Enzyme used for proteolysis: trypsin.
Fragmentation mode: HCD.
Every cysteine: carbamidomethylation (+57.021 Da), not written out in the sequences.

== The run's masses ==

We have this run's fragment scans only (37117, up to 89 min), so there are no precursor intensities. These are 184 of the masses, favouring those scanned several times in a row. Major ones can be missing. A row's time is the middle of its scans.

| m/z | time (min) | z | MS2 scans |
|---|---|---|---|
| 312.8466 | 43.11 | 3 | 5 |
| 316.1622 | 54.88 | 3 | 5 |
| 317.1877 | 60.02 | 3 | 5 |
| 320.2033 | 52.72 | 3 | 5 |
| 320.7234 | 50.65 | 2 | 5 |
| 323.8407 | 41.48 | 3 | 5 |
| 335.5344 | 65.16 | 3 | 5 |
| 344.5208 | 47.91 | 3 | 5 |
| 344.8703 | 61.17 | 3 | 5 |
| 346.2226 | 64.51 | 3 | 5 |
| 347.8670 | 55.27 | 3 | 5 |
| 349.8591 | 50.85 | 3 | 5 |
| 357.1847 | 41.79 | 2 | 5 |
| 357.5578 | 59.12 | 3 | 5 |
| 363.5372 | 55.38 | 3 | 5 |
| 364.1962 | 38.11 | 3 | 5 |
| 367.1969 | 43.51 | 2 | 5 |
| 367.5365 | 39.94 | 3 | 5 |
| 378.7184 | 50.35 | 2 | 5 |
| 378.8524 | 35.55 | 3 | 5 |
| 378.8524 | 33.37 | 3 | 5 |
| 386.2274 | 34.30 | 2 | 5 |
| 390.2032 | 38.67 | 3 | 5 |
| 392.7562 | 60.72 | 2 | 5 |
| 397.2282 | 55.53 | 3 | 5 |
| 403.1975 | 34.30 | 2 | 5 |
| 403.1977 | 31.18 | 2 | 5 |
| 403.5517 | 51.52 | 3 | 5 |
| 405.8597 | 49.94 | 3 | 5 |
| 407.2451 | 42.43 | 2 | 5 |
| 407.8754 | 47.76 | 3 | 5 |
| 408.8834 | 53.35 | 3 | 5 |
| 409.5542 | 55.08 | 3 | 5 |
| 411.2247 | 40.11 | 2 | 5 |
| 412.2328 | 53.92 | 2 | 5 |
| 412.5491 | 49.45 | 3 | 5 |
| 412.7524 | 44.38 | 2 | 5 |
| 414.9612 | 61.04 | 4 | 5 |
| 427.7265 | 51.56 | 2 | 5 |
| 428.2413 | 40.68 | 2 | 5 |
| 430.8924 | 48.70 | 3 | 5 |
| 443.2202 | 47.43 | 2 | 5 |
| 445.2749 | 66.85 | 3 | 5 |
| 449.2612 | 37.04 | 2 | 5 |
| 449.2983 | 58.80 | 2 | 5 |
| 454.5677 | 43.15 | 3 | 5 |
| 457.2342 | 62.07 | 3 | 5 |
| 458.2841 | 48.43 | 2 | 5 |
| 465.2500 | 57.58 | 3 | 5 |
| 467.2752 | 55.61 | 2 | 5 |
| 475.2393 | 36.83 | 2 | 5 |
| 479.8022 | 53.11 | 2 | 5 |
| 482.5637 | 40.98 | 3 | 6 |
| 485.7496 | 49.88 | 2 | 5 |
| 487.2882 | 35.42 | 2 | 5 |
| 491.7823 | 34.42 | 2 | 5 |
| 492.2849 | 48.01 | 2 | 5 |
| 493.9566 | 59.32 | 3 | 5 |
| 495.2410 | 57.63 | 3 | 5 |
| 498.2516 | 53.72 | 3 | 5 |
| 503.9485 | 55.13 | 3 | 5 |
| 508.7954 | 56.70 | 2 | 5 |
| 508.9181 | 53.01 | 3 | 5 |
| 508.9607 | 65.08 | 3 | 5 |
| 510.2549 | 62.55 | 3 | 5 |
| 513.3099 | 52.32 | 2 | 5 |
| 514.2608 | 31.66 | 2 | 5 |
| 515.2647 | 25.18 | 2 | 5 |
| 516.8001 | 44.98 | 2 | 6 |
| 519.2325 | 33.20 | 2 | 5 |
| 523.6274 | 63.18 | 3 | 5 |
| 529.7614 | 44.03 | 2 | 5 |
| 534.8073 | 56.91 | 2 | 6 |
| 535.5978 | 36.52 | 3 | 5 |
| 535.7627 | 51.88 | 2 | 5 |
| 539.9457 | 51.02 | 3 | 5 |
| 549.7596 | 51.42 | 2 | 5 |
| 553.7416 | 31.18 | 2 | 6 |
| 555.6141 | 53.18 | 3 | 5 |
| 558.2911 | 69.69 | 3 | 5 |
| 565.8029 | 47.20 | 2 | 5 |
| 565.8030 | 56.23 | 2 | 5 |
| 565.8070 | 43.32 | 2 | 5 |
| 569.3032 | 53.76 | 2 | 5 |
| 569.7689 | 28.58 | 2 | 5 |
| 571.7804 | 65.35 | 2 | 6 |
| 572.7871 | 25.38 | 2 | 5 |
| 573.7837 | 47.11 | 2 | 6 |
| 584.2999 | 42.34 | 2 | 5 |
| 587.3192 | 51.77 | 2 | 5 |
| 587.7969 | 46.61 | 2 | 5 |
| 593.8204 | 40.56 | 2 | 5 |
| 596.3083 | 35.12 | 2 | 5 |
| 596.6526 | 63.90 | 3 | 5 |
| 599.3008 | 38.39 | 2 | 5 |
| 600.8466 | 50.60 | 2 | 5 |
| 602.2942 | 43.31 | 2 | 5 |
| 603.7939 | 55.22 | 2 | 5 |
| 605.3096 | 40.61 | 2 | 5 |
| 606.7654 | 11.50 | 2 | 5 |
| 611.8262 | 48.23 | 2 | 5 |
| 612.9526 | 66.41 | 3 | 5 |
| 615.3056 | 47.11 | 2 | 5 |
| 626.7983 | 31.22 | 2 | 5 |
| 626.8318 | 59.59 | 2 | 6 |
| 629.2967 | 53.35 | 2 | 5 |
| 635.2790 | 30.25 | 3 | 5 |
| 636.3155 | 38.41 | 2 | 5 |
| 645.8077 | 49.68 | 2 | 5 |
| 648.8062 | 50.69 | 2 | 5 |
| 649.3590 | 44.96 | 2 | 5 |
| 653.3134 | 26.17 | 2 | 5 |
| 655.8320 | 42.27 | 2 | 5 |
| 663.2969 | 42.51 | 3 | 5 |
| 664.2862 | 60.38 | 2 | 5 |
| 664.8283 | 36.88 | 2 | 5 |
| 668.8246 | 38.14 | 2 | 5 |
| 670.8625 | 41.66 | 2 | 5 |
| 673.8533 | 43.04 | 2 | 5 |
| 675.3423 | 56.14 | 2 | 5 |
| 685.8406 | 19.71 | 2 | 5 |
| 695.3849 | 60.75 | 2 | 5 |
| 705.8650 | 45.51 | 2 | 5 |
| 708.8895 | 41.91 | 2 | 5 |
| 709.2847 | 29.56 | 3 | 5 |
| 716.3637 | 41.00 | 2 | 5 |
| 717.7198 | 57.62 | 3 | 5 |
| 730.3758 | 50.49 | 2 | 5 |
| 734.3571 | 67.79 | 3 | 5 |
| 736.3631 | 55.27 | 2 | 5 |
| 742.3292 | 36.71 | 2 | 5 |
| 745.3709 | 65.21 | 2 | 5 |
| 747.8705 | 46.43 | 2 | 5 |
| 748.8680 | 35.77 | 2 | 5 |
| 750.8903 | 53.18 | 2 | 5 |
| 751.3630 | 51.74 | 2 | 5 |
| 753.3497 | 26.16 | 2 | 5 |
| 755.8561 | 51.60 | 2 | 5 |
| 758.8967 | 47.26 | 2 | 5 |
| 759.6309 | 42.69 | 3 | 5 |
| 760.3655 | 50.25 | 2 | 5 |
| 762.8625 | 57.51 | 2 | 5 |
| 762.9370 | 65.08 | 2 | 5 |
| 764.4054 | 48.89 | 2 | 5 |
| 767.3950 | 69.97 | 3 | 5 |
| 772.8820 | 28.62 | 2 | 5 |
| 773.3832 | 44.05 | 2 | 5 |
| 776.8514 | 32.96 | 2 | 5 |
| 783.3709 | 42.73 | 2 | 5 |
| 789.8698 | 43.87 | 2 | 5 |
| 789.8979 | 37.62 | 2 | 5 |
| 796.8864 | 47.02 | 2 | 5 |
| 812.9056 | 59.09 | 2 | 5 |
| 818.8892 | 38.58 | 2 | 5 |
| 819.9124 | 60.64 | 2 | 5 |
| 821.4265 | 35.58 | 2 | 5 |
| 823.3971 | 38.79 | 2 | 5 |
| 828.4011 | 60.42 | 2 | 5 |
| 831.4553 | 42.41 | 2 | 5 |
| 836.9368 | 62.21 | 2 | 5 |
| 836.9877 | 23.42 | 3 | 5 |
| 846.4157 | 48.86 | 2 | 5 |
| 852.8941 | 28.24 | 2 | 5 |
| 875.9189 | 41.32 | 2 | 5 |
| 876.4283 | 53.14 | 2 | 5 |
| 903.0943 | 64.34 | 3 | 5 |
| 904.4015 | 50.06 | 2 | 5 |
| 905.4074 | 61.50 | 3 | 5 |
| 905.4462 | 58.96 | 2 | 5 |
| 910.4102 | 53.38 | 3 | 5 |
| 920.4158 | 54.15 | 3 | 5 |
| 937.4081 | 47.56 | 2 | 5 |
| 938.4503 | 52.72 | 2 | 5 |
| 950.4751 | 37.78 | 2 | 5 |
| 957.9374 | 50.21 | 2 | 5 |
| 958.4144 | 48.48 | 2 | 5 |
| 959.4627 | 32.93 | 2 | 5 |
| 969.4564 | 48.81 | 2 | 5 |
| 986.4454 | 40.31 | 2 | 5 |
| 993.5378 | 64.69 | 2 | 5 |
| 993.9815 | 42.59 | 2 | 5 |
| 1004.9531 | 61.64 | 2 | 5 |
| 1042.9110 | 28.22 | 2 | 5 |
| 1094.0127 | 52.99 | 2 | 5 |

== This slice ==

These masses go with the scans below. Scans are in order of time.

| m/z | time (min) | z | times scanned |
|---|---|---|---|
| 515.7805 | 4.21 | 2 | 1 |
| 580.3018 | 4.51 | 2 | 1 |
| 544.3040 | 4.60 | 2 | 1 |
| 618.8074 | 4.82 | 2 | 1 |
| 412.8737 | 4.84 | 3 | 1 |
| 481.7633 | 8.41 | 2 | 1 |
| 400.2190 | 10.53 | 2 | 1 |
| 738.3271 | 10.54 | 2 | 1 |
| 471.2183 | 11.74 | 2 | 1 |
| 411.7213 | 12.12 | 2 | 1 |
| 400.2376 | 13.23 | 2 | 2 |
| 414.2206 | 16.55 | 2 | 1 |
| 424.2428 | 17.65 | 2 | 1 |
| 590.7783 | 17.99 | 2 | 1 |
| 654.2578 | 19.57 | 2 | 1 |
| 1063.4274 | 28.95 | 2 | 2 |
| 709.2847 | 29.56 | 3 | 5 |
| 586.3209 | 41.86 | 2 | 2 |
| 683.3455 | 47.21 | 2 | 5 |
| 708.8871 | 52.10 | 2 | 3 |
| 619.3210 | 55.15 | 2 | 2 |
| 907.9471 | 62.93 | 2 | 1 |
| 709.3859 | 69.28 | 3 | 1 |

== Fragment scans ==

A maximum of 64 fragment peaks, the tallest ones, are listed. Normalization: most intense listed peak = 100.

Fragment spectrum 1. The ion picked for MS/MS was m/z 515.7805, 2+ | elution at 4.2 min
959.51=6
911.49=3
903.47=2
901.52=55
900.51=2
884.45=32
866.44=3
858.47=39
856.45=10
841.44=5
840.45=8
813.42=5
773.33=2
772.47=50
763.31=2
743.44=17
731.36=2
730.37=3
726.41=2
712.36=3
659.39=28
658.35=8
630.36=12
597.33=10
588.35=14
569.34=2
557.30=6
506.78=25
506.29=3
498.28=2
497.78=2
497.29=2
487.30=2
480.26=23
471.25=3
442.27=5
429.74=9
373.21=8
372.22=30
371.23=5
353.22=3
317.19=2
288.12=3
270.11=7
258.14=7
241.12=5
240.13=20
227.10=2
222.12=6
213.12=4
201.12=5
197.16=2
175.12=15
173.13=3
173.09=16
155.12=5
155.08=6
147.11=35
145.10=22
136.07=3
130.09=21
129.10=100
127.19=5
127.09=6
Fragment annotation: 147.11 is y1, 373.21 is y3, 630.36 is y5, 743.44 is y6, 372.22 is y6^2, 858.47 is y7, 429.74 is y7^2, 959.51 is y8, 480.26 is y8^2, 173.09 is b2, 288.12 is b3, 557.30 is b5, 658.35 is b6, 884.45 is b8, 129.10 is y1-18, 130.09 is y1-17, 258.14 is y2-18, 726.41 is y6-17, 841.44 is y7-17, 471.25 is y8-18^2, 155.08 is b2-18, 270.11 is b3-18, 866.44 is b8-18, 145.10 is a2, 856.45 is a8, 227.10 is internal PE
Ranking:
#1 ATDLRTPEK - 0.99

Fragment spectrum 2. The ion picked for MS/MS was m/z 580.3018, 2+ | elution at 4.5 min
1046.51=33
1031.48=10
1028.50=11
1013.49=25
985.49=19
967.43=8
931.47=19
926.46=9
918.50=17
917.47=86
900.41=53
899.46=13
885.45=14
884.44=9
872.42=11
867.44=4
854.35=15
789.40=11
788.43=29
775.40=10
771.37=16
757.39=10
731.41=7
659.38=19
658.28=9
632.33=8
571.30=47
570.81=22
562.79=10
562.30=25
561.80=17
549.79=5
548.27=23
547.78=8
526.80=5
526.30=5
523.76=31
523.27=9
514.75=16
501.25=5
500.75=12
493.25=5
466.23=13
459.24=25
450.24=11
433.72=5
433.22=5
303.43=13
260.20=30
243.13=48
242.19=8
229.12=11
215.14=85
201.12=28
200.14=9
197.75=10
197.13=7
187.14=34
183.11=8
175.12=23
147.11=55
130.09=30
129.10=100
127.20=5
Fragment annotation: 147.11 is y1, 260.20 is y2, 659.38 is y5, 788.43 is y6, 917.47 is y7, 459.24 is y7^2, 1046.51 is y8, 523.76 is y8^2, 243.13 is b2, 771.37 is b6, 900.41 is b7, 1013.49 is b8, 129.10 is y1-18, 130.09 is y1-17, 242.19 is y2-18, 899.46 is y7-18, 450.24 is y7-18^2, 1028.50 is y8-18, 514.75 is y8-18^2, 215.14 is a2, 985.49 is a8, 571.30 is precursor-18^2
Ranking:
#1 LEEENRELK - 0.99

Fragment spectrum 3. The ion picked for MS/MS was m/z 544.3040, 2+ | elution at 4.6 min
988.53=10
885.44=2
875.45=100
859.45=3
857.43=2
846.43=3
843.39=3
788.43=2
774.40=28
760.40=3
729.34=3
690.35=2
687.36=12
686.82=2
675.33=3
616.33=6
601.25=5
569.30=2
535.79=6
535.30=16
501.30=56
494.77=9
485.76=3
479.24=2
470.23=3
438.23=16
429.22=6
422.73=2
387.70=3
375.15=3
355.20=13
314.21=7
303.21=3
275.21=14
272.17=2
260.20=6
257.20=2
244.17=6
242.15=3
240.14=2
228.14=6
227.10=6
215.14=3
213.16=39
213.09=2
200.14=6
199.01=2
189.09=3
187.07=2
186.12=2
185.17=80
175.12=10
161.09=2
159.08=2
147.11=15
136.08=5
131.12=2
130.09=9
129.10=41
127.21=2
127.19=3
Fragment annotation: 147.11 is y1, 275.21 is y2, 501.30 is y4, 616.33 is y5, 687.36 is y6, 774.40 is y7, 387.70 is y7^2, 875.45 is y8, 438.23 is y8^2, 988.53 is y9, 494.77 is y9^2, 213.16 is b2, 314.21 is b3, 129.10 is y1-18, 130.09 is y1-17, 257.20 is y2-18, 857.43 is y8-18, 429.22 is y8-18^2, 485.76 is y9-18^2, 569.30 is b6-18, 185.17 is a2, 535.30 is precursor-18^2, 535.79 is precursor-17^2, 159.08 is internal SA, 161.09 is internal TS-28, 187.07 is internal AD, 189.09 is internal TS, 213.09 is internal DP, 215.14 is internal LT, 227.10 is internal PE, 355.20 is internal PEK, 375.15 is internal TSAD, 470.23 is internal DPEK
Ranking:
#1 VLTSADPEKK - 0.99

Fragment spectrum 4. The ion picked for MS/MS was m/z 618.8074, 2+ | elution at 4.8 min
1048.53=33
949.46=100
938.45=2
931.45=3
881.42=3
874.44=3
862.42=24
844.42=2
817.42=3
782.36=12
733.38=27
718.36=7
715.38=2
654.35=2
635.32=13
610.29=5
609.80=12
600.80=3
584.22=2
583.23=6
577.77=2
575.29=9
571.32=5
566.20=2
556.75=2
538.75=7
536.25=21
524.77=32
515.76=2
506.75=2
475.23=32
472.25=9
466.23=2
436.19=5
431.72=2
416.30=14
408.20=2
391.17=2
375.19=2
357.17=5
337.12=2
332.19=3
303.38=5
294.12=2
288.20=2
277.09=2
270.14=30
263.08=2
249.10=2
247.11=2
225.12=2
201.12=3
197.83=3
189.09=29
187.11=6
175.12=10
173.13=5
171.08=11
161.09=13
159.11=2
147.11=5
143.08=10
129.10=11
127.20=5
Fragment annotation: 175.12 is y1, 288.20 is y2, 416.30 is y3, 733.38 is y6, 862.42 is y7, 431.72 is y7^2, 949.46 is y8, 475.23 is y8^2, 1048.53 is y9, 524.77 is y9^2, 575.29 is y10^2, 189.09 is b2, 375.19 is b4, 844.42 is y7-18, 931.45 is y8-18, 466.23 is y8-18^2, 515.76 is y9-18^2, 171.08 is b2-18, 270.14 is b3-18, 357.17 is b4-18, 161.09 is a2, 609.80 is precursor-18^2, 610.29 is precursor-17^2, 159.11 is internal VS-28, 173.13 is internal TV-28, 187.11 is internal VS, 201.12 is internal TV
Ranking:
#1 STVSEDSDKIR - 0.99

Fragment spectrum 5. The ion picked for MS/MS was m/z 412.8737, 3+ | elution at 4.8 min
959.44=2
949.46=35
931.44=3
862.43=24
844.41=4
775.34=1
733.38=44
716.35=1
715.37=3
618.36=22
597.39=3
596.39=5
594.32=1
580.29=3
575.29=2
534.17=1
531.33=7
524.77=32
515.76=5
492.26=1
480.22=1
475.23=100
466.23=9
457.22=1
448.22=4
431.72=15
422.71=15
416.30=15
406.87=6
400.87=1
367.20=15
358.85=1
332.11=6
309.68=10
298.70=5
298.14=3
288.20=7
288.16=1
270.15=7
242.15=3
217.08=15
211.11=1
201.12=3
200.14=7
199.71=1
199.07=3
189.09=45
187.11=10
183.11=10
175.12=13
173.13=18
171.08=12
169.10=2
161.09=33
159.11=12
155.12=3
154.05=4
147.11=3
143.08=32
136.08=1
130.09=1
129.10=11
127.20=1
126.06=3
Same neutral mass as scan 4, at another charge and at about the same time. Shared peaks include scan 4's y3, y6, y7, y7^2, y8, y8^2, y9^2 and y10^2.
Fragment annotation: 175.12 is y1, 288.20 is y2, 416.30 is y3, 531.33 is y4, 618.36 is y5, 309.68 is y5^2, 733.38 is y6, 367.20 is y6^2, 862.43 is y7, 431.72 is y7^2, 949.46 is y8, 475.23 is y8^2, 524.77 is y9^2, 575.29 is y10^2, 189.09 is b2, 288.16 is b3, 200.14 is y3-17^2, 716.35 is y6-17, 844.41 is y7-18, 422.71 is y7-18^2, 931.44 is y8-18, 466.23 is y8-18^2, 515.76 is y9-18^2, 171.08 is b2-18, 270.15 is b3-18, 161.09 is a2, 406.87 is precursor-18^3, 159.11 is internal VS-28, 169.10 is internal VS-18, 173.13 is internal TV-28, 183.11 is internal TV-18, 187.11 is internal VS, 199.07 is internal SE-18, 201.12 is internal TV, 217.08 is internal SE, 332.11 is internal SED
Ranking:
#1 STVSEDSDKIR - 0.99

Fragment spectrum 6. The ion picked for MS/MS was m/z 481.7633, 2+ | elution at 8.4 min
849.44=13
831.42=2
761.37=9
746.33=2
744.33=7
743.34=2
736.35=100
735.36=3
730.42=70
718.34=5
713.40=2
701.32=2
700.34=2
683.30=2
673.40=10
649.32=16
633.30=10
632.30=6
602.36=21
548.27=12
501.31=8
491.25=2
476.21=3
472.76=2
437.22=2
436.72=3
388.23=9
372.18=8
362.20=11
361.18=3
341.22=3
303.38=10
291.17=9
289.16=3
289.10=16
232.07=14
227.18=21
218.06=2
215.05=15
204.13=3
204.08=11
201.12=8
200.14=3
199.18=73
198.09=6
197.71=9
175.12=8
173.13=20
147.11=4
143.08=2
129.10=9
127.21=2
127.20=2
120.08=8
Fragment annotation: 147.11 is y1, 204.13 is y2, 291.17 is y3, 362.20 is y4, 491.25 is y5, 548.27 is y6, 649.32 is y7, 736.35 is y8, 849.44 is y9, 227.18 is b2, 129.10 is y1-18, 718.34 is y8-18, 831.42 is y9-18, 199.18 is a2, 472.76 is precursor-18^2, 173.13 is internal LS-28, 201.12 is internal LS
Ranking:
#1 LLSTGEASGK - 0.99

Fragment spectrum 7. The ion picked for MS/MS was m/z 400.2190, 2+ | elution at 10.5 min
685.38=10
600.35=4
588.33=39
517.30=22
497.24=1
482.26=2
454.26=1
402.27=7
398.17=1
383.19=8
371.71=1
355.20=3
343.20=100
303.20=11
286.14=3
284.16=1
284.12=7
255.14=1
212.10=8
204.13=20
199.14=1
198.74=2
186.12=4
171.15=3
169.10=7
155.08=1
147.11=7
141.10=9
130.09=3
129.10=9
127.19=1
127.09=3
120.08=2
Fragment annotation: 147.11 is y1, 204.13 is y2, 303.20 is y3, 402.27 is y4, 517.30 is y5, 588.33 is y6, 685.38 is y7, 343.20 is y7^2, 371.71 is y8^2, 212.10 is b3, 398.17 is b5, 129.10 is y1-18, 130.09 is y1-17, 186.12 is y2-18, 127.09 is internal GP-28, 141.10 is internal PA-28, 155.08 is internal GP, 169.10 is internal PA, 171.15 is internal VV-28, 199.14 is internal VV, 284.12 is internal PAD, 286.14 is internal ADV, 383.19 is internal PADV
Ranking:
#1 GGPADVVGK - 0.99

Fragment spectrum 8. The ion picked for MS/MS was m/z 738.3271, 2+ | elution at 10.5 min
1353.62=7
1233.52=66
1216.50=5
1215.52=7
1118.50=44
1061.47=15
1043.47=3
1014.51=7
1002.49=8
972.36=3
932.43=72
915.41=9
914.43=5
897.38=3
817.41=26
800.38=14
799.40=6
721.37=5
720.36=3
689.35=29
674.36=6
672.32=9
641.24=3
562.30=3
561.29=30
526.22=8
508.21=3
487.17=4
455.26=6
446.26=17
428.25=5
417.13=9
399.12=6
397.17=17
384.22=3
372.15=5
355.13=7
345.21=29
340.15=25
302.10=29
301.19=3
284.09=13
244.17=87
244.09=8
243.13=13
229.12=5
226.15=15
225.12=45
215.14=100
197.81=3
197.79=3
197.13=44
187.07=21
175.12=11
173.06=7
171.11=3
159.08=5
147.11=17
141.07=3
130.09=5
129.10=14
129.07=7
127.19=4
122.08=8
Fragment annotation: 147.11 is y1, 244.17 is y2, 345.21 is y3, 446.26 is y4, 561.29 is y5, 689.35 is y6, 817.41 is y7, 932.43 is y8, 1061.47 is y9, 1118.50 is y10, 1233.52 is y11, 243.13 is b2, 129.10 is y1-18, 130.09 is y1-17, 226.15 is y2-18, 428.25 is y4-18, 672.32 is y6-17, 799.40 is y7-18, 800.38 is y7-17, 914.43 is y8-18, 915.41 is y8-17, 1043.47 is y9-18, 1215.52 is y11-18, 1216.50 is y11-17, 225.12 is b2-18, 340.15 is b3-18, 397.17 is b4-18, 526.22 is b5-18, 641.24 is b6-18, 215.14 is a2, 159.08 is internal GE-28, 173.06 is internal DG, 187.07 is internal GE, 229.12 is internal LD, 244.09 is internal DQ, 284.09 is internal DGE-18, 302.10 is internal DGE, 372.15 is internal DQQ, 417.13 is internal DGED, 487.17 is internal DQQD
Ranking:
#1 ELDGEDQQDTTPK - 0.99

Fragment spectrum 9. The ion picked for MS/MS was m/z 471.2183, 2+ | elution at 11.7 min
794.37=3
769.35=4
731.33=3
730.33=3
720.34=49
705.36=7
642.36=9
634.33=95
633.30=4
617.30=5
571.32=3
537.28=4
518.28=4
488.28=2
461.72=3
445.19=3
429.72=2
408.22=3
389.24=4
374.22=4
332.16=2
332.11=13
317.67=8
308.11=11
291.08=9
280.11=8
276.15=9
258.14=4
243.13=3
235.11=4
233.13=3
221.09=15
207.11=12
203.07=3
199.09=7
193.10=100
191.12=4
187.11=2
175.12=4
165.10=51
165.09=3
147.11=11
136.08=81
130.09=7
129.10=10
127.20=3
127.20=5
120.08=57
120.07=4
Fragment annotation: 175.12 is y1, 374.22 is y3, 537.28 is y4, 634.33 is y5, 317.67 is y5^2, 794.37 is y6, 308.11 is b2, 617.30 is y5-17, 280.11 is a2, 207.11 is internal YA-28, 235.11 is internal YA, 120.08 is imm F, 136.08 is imm Y
Ranking:
#1 FCPYAQR - 0.80

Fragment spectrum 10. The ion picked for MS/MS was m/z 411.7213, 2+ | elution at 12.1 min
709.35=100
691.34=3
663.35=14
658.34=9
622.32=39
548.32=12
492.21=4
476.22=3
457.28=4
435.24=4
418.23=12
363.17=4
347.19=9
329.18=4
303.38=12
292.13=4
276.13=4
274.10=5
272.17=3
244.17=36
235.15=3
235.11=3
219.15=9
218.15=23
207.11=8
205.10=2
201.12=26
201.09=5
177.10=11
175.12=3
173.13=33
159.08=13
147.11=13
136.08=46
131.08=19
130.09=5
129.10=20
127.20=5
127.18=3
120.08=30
Fragment annotation: 147.11 is y1, 218.15 is y2, 347.19 is y3, 418.23 is y4, 622.32 is y6, 709.35 is y7, 201.12 is b2, 129.10 is y1-18, 130.09 is y1-17, 329.18 is y3-18, 691.34 is y7-18, 173.13 is a2, 177.10 is internal GF-28, 201.09 is internal AE, 205.10 is internal GF, 276.13 is internal GFA, 292.13 is internal SGF, 363.17 is internal SGFA, 120.08 is imm F
Ranking:
#1 ISGFAEAK - 0.95

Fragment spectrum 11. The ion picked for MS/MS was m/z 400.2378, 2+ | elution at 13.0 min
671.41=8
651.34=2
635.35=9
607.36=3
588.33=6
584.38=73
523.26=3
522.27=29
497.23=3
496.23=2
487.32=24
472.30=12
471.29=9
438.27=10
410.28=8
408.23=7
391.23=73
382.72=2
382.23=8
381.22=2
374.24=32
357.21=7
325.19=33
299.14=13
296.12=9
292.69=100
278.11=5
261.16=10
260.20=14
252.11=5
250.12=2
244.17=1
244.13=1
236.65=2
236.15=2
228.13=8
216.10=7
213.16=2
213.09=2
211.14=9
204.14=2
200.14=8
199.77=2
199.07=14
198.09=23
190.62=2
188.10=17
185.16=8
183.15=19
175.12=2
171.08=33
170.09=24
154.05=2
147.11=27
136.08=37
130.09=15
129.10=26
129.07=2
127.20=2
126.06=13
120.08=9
Fragment annotation: 147.11 is y1, 260.20 is y2, 374.24 is y3, 487.32 is y4, 244.17 is y4^2, 584.38 is y5, 292.69 is y5^2, 671.41 is y6, 216.10 is b2, 129.10 is y1-18, 130.09 is y1-17, 357.21 is y3-17, 198.09 is b2-18, 199.07 is b2-17, 296.12 is b3-17, 408.23 is b4-18, 522.27 is b5-18, 635.35 is b6-18, 188.10 is a2, 391.23 is precursor-18^2, 183.15 is internal PI-28, 200.14 is internal IN-28, 211.14 is internal PI, 228.13 is internal IN, 325.19 is internal PIN, 438.27 is internal PINI
Ranking:
#1 QSPINIK - 0.45
#2 QSPLNLK - 0.45
These differ only by I and L, which have the same mass.

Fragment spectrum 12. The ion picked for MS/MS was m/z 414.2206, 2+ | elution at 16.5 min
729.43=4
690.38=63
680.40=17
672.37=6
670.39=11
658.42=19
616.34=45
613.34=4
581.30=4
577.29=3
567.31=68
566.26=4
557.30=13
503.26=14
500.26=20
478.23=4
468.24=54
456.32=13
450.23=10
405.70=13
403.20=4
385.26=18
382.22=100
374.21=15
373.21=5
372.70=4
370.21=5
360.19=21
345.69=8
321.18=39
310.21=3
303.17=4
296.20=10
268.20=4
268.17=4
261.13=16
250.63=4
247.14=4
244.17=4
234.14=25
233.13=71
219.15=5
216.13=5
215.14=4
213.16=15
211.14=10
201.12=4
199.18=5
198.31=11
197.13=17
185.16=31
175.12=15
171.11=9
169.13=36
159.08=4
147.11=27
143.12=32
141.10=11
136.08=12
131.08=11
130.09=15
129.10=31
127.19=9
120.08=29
Fragment annotation: 147.11 is y1, 234.14 is y2, 321.18 is y3, 468.24 is y4, 567.31 is y5, 680.40 is y6, 261.13 is b2, 360.19 is b3, 129.10 is y1-18, 130.09 is y1-17, 216.13 is y2-18, 303.17 is y3-18, 450.23 is y4-18, 197.13 is b2-64, 296.20 is b3-64, 233.13 is a2, 382.22 is precursor-64^2, 405.70 is precursor-17^2, 120.08 is imm F
Ranking:
#1 M[Oxidation]LVFSSK - 0.95

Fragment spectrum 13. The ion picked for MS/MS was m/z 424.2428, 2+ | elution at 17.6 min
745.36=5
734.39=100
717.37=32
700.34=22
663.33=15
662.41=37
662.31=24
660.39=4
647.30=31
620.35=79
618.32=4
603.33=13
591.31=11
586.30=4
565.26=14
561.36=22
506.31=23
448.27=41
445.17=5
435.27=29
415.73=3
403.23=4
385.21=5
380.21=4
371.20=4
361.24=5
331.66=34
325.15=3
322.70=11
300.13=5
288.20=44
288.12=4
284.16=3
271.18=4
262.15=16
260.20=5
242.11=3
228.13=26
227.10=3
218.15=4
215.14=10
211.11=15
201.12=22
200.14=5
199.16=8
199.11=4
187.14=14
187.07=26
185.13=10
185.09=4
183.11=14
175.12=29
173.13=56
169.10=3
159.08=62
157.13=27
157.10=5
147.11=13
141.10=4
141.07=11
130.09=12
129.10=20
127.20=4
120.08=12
Fragment annotation: 175.12 is y1, 288.20 is y2, 435.27 is y3, 506.31 is y4, 620.35 is y5, 734.39 is y6, 228.13 is b2, 271.18 is y2-17, 603.33 is y5-17, 717.37 is y6-17, 211.11 is b2-17, 325.15 is b3-17, 200.14 is a2, 415.73 is precursor-17^2, 300.13 is internal NNA, 120.08 is imm F
Ranking:
#1 INNAFIR - 0.99

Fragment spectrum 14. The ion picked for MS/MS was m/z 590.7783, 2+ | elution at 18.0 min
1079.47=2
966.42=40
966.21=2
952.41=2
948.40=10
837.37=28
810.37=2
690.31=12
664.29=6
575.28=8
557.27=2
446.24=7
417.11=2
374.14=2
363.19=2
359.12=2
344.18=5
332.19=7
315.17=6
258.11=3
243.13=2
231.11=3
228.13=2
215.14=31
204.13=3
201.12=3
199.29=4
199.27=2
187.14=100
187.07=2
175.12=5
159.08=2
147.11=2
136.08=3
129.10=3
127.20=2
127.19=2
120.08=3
Fragment annotation: 147.11 is y1, 204.13 is y2, 332.19 is y3, 446.24 is y4, 575.28 is y5, 690.31 is y6, 837.37 is y7, 966.42 is y8, 215.14 is b2, 344.18 is b3, 129.10 is y1-18, 315.17 is y3-17, 557.27 is y5-18, 948.40 is y8-18, 187.14 is a2, 243.13 is internal LE, 120.08 is imm F
Ranking:
#1 TLEFDENQGK - 0.99

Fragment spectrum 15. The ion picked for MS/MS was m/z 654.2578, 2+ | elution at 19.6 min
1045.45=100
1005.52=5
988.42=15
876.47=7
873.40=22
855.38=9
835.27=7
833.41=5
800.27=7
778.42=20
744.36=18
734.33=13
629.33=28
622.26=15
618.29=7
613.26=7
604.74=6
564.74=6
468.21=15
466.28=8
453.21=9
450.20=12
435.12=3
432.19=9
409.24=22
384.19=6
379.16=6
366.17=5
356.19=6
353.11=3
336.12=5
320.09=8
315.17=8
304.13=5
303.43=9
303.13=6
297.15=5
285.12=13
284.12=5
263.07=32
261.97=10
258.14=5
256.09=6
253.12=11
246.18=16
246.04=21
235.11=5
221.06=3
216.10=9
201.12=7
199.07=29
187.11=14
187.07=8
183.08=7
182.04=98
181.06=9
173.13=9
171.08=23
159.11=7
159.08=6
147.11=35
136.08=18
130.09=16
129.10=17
Fragment annotation: 147.11 is y1, 246.18 is y2, 409.24 is y3, 629.33 is y5, 315.17 is y5^2, 744.36 is y6, 873.40 is y7, 988.42 is y8, 1045.45 is y9, 263.07 is b2, 320.09 is b3, 435.12 is b4, 129.10 is y1-18, 130.09 is y1-17, 855.38 is y7-18, 199.07 is b2-64, 256.09 is b3-64, 835.27 is b8-64, 622.26 is precursor-64^2, 336.12 is internal DGY, 136.08 is imm Y
Ranking:
#1 DM[Oxidation]GDEDGYYVK - 0.99

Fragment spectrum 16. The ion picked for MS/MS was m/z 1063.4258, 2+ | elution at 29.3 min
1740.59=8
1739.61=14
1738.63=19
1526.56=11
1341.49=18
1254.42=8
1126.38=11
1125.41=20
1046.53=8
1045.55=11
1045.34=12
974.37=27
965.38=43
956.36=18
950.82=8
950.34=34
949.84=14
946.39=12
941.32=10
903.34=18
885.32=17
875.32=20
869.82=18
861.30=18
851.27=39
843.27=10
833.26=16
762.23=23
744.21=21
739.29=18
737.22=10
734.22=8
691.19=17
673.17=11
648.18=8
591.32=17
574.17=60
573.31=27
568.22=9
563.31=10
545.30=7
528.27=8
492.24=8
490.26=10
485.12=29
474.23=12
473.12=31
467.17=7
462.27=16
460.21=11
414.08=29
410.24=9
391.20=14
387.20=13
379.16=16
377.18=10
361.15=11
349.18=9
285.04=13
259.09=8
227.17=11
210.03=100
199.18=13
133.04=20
Fragment annotation: 467.17 is y3, 568.22 is y4, 739.29 is y6, 965.38 is y8, 1125.41 is y9, 1341.49 is y11, 1526.56 is y13, 1738.63 is y15, 869.82 is y15^2, 949.84 is y16^2, 861.30 is y15-17^2, 941.32 is y16-17^2, 133.04 is imm C(cam)
Ranking:
#1 KVCPDGQSECPEGNTCCK - 0.99

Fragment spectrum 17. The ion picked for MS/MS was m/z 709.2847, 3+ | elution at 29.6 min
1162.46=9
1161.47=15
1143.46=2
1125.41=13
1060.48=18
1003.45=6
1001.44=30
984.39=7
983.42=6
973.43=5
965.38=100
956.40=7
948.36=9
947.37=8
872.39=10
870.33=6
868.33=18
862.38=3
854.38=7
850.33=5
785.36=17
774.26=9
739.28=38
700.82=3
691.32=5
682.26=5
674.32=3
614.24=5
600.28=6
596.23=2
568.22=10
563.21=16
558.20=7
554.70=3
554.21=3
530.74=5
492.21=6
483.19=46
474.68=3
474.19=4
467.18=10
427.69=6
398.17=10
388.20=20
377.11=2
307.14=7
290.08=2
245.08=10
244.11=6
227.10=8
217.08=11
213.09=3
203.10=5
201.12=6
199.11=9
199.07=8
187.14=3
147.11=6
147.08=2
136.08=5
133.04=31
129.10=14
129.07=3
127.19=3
The same neutral mass as scan 16, at another charge and at about the same time. Recurring here: that scan's y3, y4, y6, y8 and y9.
Fragment annotation: 147.11 is y1, 307.14 is y2, 467.18 is y3, 568.22 is y4, 682.26 is y5, 739.28 is y6, 868.33 is y7, 965.38 is y8, 483.19 is y8^2, 1125.41 is y9, 563.21 is y9^2, 388.20 is b3, 600.28 is b5, 785.36 is b7, 872.39 is b8, 1001.44 is b9, 1161.47 is b10, 129.10 is y1-18, 947.37 is y8-18, 948.36 is y8-17, 474.19 is y8-18^2, 474.68 is y8-17^2, 554.21 is y9-18^2, 554.70 is y9-17^2, 854.38 is b8-18, 427.69 is b8-18^2, 983.42 is b9-18, 492.21 is b9-18^2, 1143.46 is b10-18, 199.07 is internal SE-18, 199.11 is internal PE-28, 213.09 is internal PD, 217.08 is internal SE, 227.10 is internal PE, 290.08 is internal EC, 377.11 is internal SEC, 398.17 is internal PDGQ, 614.24 is internal PDGQSE, 133.04 is imm C(cam)
Ranking:
#1 KVCPDGQSECPEGNTCCK - 0.99

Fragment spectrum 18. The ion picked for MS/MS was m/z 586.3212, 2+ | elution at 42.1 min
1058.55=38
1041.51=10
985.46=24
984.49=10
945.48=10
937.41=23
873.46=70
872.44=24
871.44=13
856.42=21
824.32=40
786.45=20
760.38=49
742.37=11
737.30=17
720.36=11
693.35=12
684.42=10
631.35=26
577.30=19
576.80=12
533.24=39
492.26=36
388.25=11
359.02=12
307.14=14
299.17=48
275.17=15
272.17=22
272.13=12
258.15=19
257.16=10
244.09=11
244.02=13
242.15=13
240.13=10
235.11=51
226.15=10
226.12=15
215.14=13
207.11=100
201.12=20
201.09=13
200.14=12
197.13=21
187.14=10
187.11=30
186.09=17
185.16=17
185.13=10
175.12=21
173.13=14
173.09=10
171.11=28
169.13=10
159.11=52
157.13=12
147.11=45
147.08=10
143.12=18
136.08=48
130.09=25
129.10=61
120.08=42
Fragment annotation: 147.11 is y1, 275.17 is y2, 388.25 is y3, 631.35 is y5, 760.38 is y6, 873.46 is y7, 1058.55 is y9, 171.11 is b2, 299.17 is b3, 129.10 is y1-18, 130.09 is y1-17, 257.16 is y2-18, 258.15 is y2-17, 742.37 is y6-18, 984.49 is y8-17, 492.26 is y8-18^2, 1041.51 is y9-17, 143.12 is a2
Ranking:
#1 LGQLENEIQK - 0.99

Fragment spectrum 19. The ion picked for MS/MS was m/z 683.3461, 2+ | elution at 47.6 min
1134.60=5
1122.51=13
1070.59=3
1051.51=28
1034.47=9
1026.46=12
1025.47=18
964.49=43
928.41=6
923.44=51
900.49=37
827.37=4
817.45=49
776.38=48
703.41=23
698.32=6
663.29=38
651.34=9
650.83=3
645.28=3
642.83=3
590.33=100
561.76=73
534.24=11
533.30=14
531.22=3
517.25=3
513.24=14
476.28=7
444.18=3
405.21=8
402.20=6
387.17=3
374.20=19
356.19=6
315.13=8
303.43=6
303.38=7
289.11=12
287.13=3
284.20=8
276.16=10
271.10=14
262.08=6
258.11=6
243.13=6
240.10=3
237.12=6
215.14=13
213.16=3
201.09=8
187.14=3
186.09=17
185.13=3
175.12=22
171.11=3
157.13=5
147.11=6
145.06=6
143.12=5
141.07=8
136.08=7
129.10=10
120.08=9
Fragment annotation: 175.12 is y1, 276.16 is y2, 476.28 is y4, 533.30 is y5, 590.33 is y6, 703.41 is y7, 817.45 is y8, 964.49 is y9, 1134.60 is y11, 145.06 is b2, 289.11 is b4, 402.20 is b5, 900.49 is y9-64, 1070.59 is y11-64, 271.10 is b4-18, 531.22 is b6-18, 374.20 is a5, 143.12 is internal GI-28, 171.11 is internal GI, 187.14 is internal LT-28, 215.14 is internal LT, 262.08 is internal M[Oxidation]N
Ranking:
#1 SGSGIM[Oxidation]NLGGSLTR - 0.99

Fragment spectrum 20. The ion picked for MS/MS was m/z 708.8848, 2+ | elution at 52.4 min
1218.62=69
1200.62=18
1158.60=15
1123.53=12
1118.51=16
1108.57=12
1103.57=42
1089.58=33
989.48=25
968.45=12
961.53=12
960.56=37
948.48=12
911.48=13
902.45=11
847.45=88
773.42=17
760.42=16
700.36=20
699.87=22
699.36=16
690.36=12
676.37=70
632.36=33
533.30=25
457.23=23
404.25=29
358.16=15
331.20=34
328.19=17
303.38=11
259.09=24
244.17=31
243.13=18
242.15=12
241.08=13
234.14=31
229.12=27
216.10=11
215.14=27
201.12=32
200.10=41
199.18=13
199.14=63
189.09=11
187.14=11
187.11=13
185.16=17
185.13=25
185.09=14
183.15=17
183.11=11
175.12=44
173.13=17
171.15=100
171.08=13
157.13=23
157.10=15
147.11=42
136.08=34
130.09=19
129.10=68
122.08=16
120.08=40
Fragment annotation: 147.11 is y1, 234.14 is y2, 404.25 is y4, 533.30 is y5, 632.36 is y6, 760.42 is y7, 847.45 is y8, 1089.58 is y10, 1218.62 is y11, 199.14 is b2, 328.19 is b3, 457.23 is b4, 129.10 is y1-18, 130.09 is y1-17, 1200.62 is y11-18, 171.15 is a2, 173.13 is internal LS-28, 183.11 is internal LS-18, 201.12 is internal LS, 215.14 is internal EL-28, 216.10 is internal SQ, 229.12 is internal VE, 241.08 is internal EE-18, 243.13 is internal EL, 259.09 is internal EE, 358.16 is internal VEE
Ranking:
#1 VVEELSQVEGLSK - 0.99

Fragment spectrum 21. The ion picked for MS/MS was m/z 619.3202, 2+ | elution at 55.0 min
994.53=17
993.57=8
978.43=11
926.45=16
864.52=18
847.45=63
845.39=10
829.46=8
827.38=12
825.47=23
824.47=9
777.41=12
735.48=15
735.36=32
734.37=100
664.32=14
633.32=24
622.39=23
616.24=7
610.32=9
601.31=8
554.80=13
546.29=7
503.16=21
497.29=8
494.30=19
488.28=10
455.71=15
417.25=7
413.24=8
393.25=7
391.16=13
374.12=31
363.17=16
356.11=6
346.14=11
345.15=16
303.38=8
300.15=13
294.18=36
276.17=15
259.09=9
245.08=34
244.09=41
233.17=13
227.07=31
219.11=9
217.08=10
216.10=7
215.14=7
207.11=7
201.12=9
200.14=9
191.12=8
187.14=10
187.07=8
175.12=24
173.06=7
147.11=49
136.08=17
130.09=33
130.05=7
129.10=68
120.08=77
Fragment annotation: 147.11 is y1, 294.18 is y2, 393.25 is y3, 494.30 is y4, 622.39 is y5, 735.48 is y6, 864.52 is y7, 993.57 is y8, 497.29 is y8^2, 554.80 is y9^2, 130.05 is b1, 245.08 is b2, 374.12 is b3, 503.16 is b4, 845.39 is b7, 129.10 is y1-18, 130.09 is y1-17, 488.28 is y8-18^2, 546.29 is y9-17^2, 227.07 is b2-18, 356.11 is b3-18, 827.38 is b7-18, 926.45 is b8-18, 217.08 is a2, 610.32 is precursor-18^2, 201.12 is internal TV, 259.09 is internal EE, 120.08 is imm F
Ranking:
#1 [Acetyl]-SDEELKTVFK - 0.99

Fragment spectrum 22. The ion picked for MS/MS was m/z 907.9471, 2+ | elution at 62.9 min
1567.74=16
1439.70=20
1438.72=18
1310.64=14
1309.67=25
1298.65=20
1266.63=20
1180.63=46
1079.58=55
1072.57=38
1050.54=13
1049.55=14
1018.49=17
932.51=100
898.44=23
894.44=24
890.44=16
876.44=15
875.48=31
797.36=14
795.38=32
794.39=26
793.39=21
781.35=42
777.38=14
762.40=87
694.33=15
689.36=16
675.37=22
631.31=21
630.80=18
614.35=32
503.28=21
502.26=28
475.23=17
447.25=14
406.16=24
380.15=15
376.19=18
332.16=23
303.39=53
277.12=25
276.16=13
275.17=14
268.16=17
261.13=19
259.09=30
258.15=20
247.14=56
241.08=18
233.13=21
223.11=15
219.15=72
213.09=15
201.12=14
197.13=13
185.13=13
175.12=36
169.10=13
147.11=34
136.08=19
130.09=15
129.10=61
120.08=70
Fragment annotation: 147.11 is y1, 276.16 is y2, 503.28 is y4, 675.37 is y6, 762.40 is y7, 875.48 is y8, 932.51 is y9, 1079.58 is y10, 1180.63 is y11, 1309.67 is y12, 1438.72 is y13, 1567.74 is y14, 247.14 is b2, 376.19 is b3, 129.10 is y1-18, 130.09 is y1-17, 258.15 is y2-18, 219.15 is a2, 898.44 is precursor-18^2, 201.12 is internal IS, 241.08 is internal EE-18, 259.09 is internal EE, 277.12 is internal FE, 406.16 is internal FEE, 120.08 is imm F
Ranking:
#1 VFEEETFGISTANIEK isolated at M+1 - 0.99

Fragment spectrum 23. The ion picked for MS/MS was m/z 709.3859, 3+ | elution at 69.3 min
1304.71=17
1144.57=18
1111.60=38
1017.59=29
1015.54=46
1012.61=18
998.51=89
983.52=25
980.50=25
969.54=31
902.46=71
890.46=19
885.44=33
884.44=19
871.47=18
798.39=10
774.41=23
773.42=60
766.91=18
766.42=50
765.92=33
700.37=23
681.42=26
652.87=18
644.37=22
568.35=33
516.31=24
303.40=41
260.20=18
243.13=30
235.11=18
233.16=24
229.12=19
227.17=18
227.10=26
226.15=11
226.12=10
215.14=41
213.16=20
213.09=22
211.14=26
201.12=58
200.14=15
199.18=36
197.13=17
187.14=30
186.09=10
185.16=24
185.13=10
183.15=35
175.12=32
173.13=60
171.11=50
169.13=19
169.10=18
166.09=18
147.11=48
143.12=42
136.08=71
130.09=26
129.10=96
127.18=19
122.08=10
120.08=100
Fragment annotation: 147.11 is y1, 260.20 is y2, 516.31 is y5, 644.37 is y6, 773.42 is y7, 902.46 is y8, 1015.54 is y9, 201.12 is b2, 885.44 is b9, 998.51 is b10, 1111.60 is b11, 129.10 is y1-18, 130.09 is y1-17, 884.44 is y8-18, 980.50 is b10-18, 173.13 is a2
Ranking:
#1 SLDDPKTAGLILEEQANALK - 0.99

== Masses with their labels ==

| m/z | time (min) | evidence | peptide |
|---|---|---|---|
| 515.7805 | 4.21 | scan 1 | ATDLRTPEK |
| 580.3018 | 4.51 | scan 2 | LEEENRELK |
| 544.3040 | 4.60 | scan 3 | VLTSADPEKK |
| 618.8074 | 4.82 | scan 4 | STVSEDSDKIR |
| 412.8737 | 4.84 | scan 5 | STVSEDSDKIR |
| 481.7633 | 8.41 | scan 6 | LLSTGEASGK |
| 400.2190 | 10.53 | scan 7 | GGPADVVGK |
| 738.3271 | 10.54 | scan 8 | ELDGEDQQDTTPK |
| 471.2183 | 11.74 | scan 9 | FCPYAQR (uncertain) |
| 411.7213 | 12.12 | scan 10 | ISGFAEAK |
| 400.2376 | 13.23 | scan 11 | QSPINIK (I or L uncertain) |
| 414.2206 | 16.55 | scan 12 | M[Oxidation]LVFSSK |
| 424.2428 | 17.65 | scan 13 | INNAFIR |
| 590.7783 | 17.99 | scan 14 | TLEFDENQGK |
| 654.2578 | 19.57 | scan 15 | DM[Oxidation]GDEDGYYVK |
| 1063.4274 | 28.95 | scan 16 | KVCPDGQSECPEGNTCCK |
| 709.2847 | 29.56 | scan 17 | KVCPDGQSECPEGNTCCK |
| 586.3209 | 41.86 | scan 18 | LGQLENEIQK |
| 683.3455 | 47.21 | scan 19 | SGSGIM[Oxidation]NLGGSLTR |
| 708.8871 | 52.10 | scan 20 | VVEELSQVEGLSK |
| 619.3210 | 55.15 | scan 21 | [Acetyl]-SDEELKTVFK |
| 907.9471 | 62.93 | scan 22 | VFEEETFGISTANIEK isolated at M+1 |
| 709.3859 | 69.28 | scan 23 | SLDDPKTAGLILEEQANALK |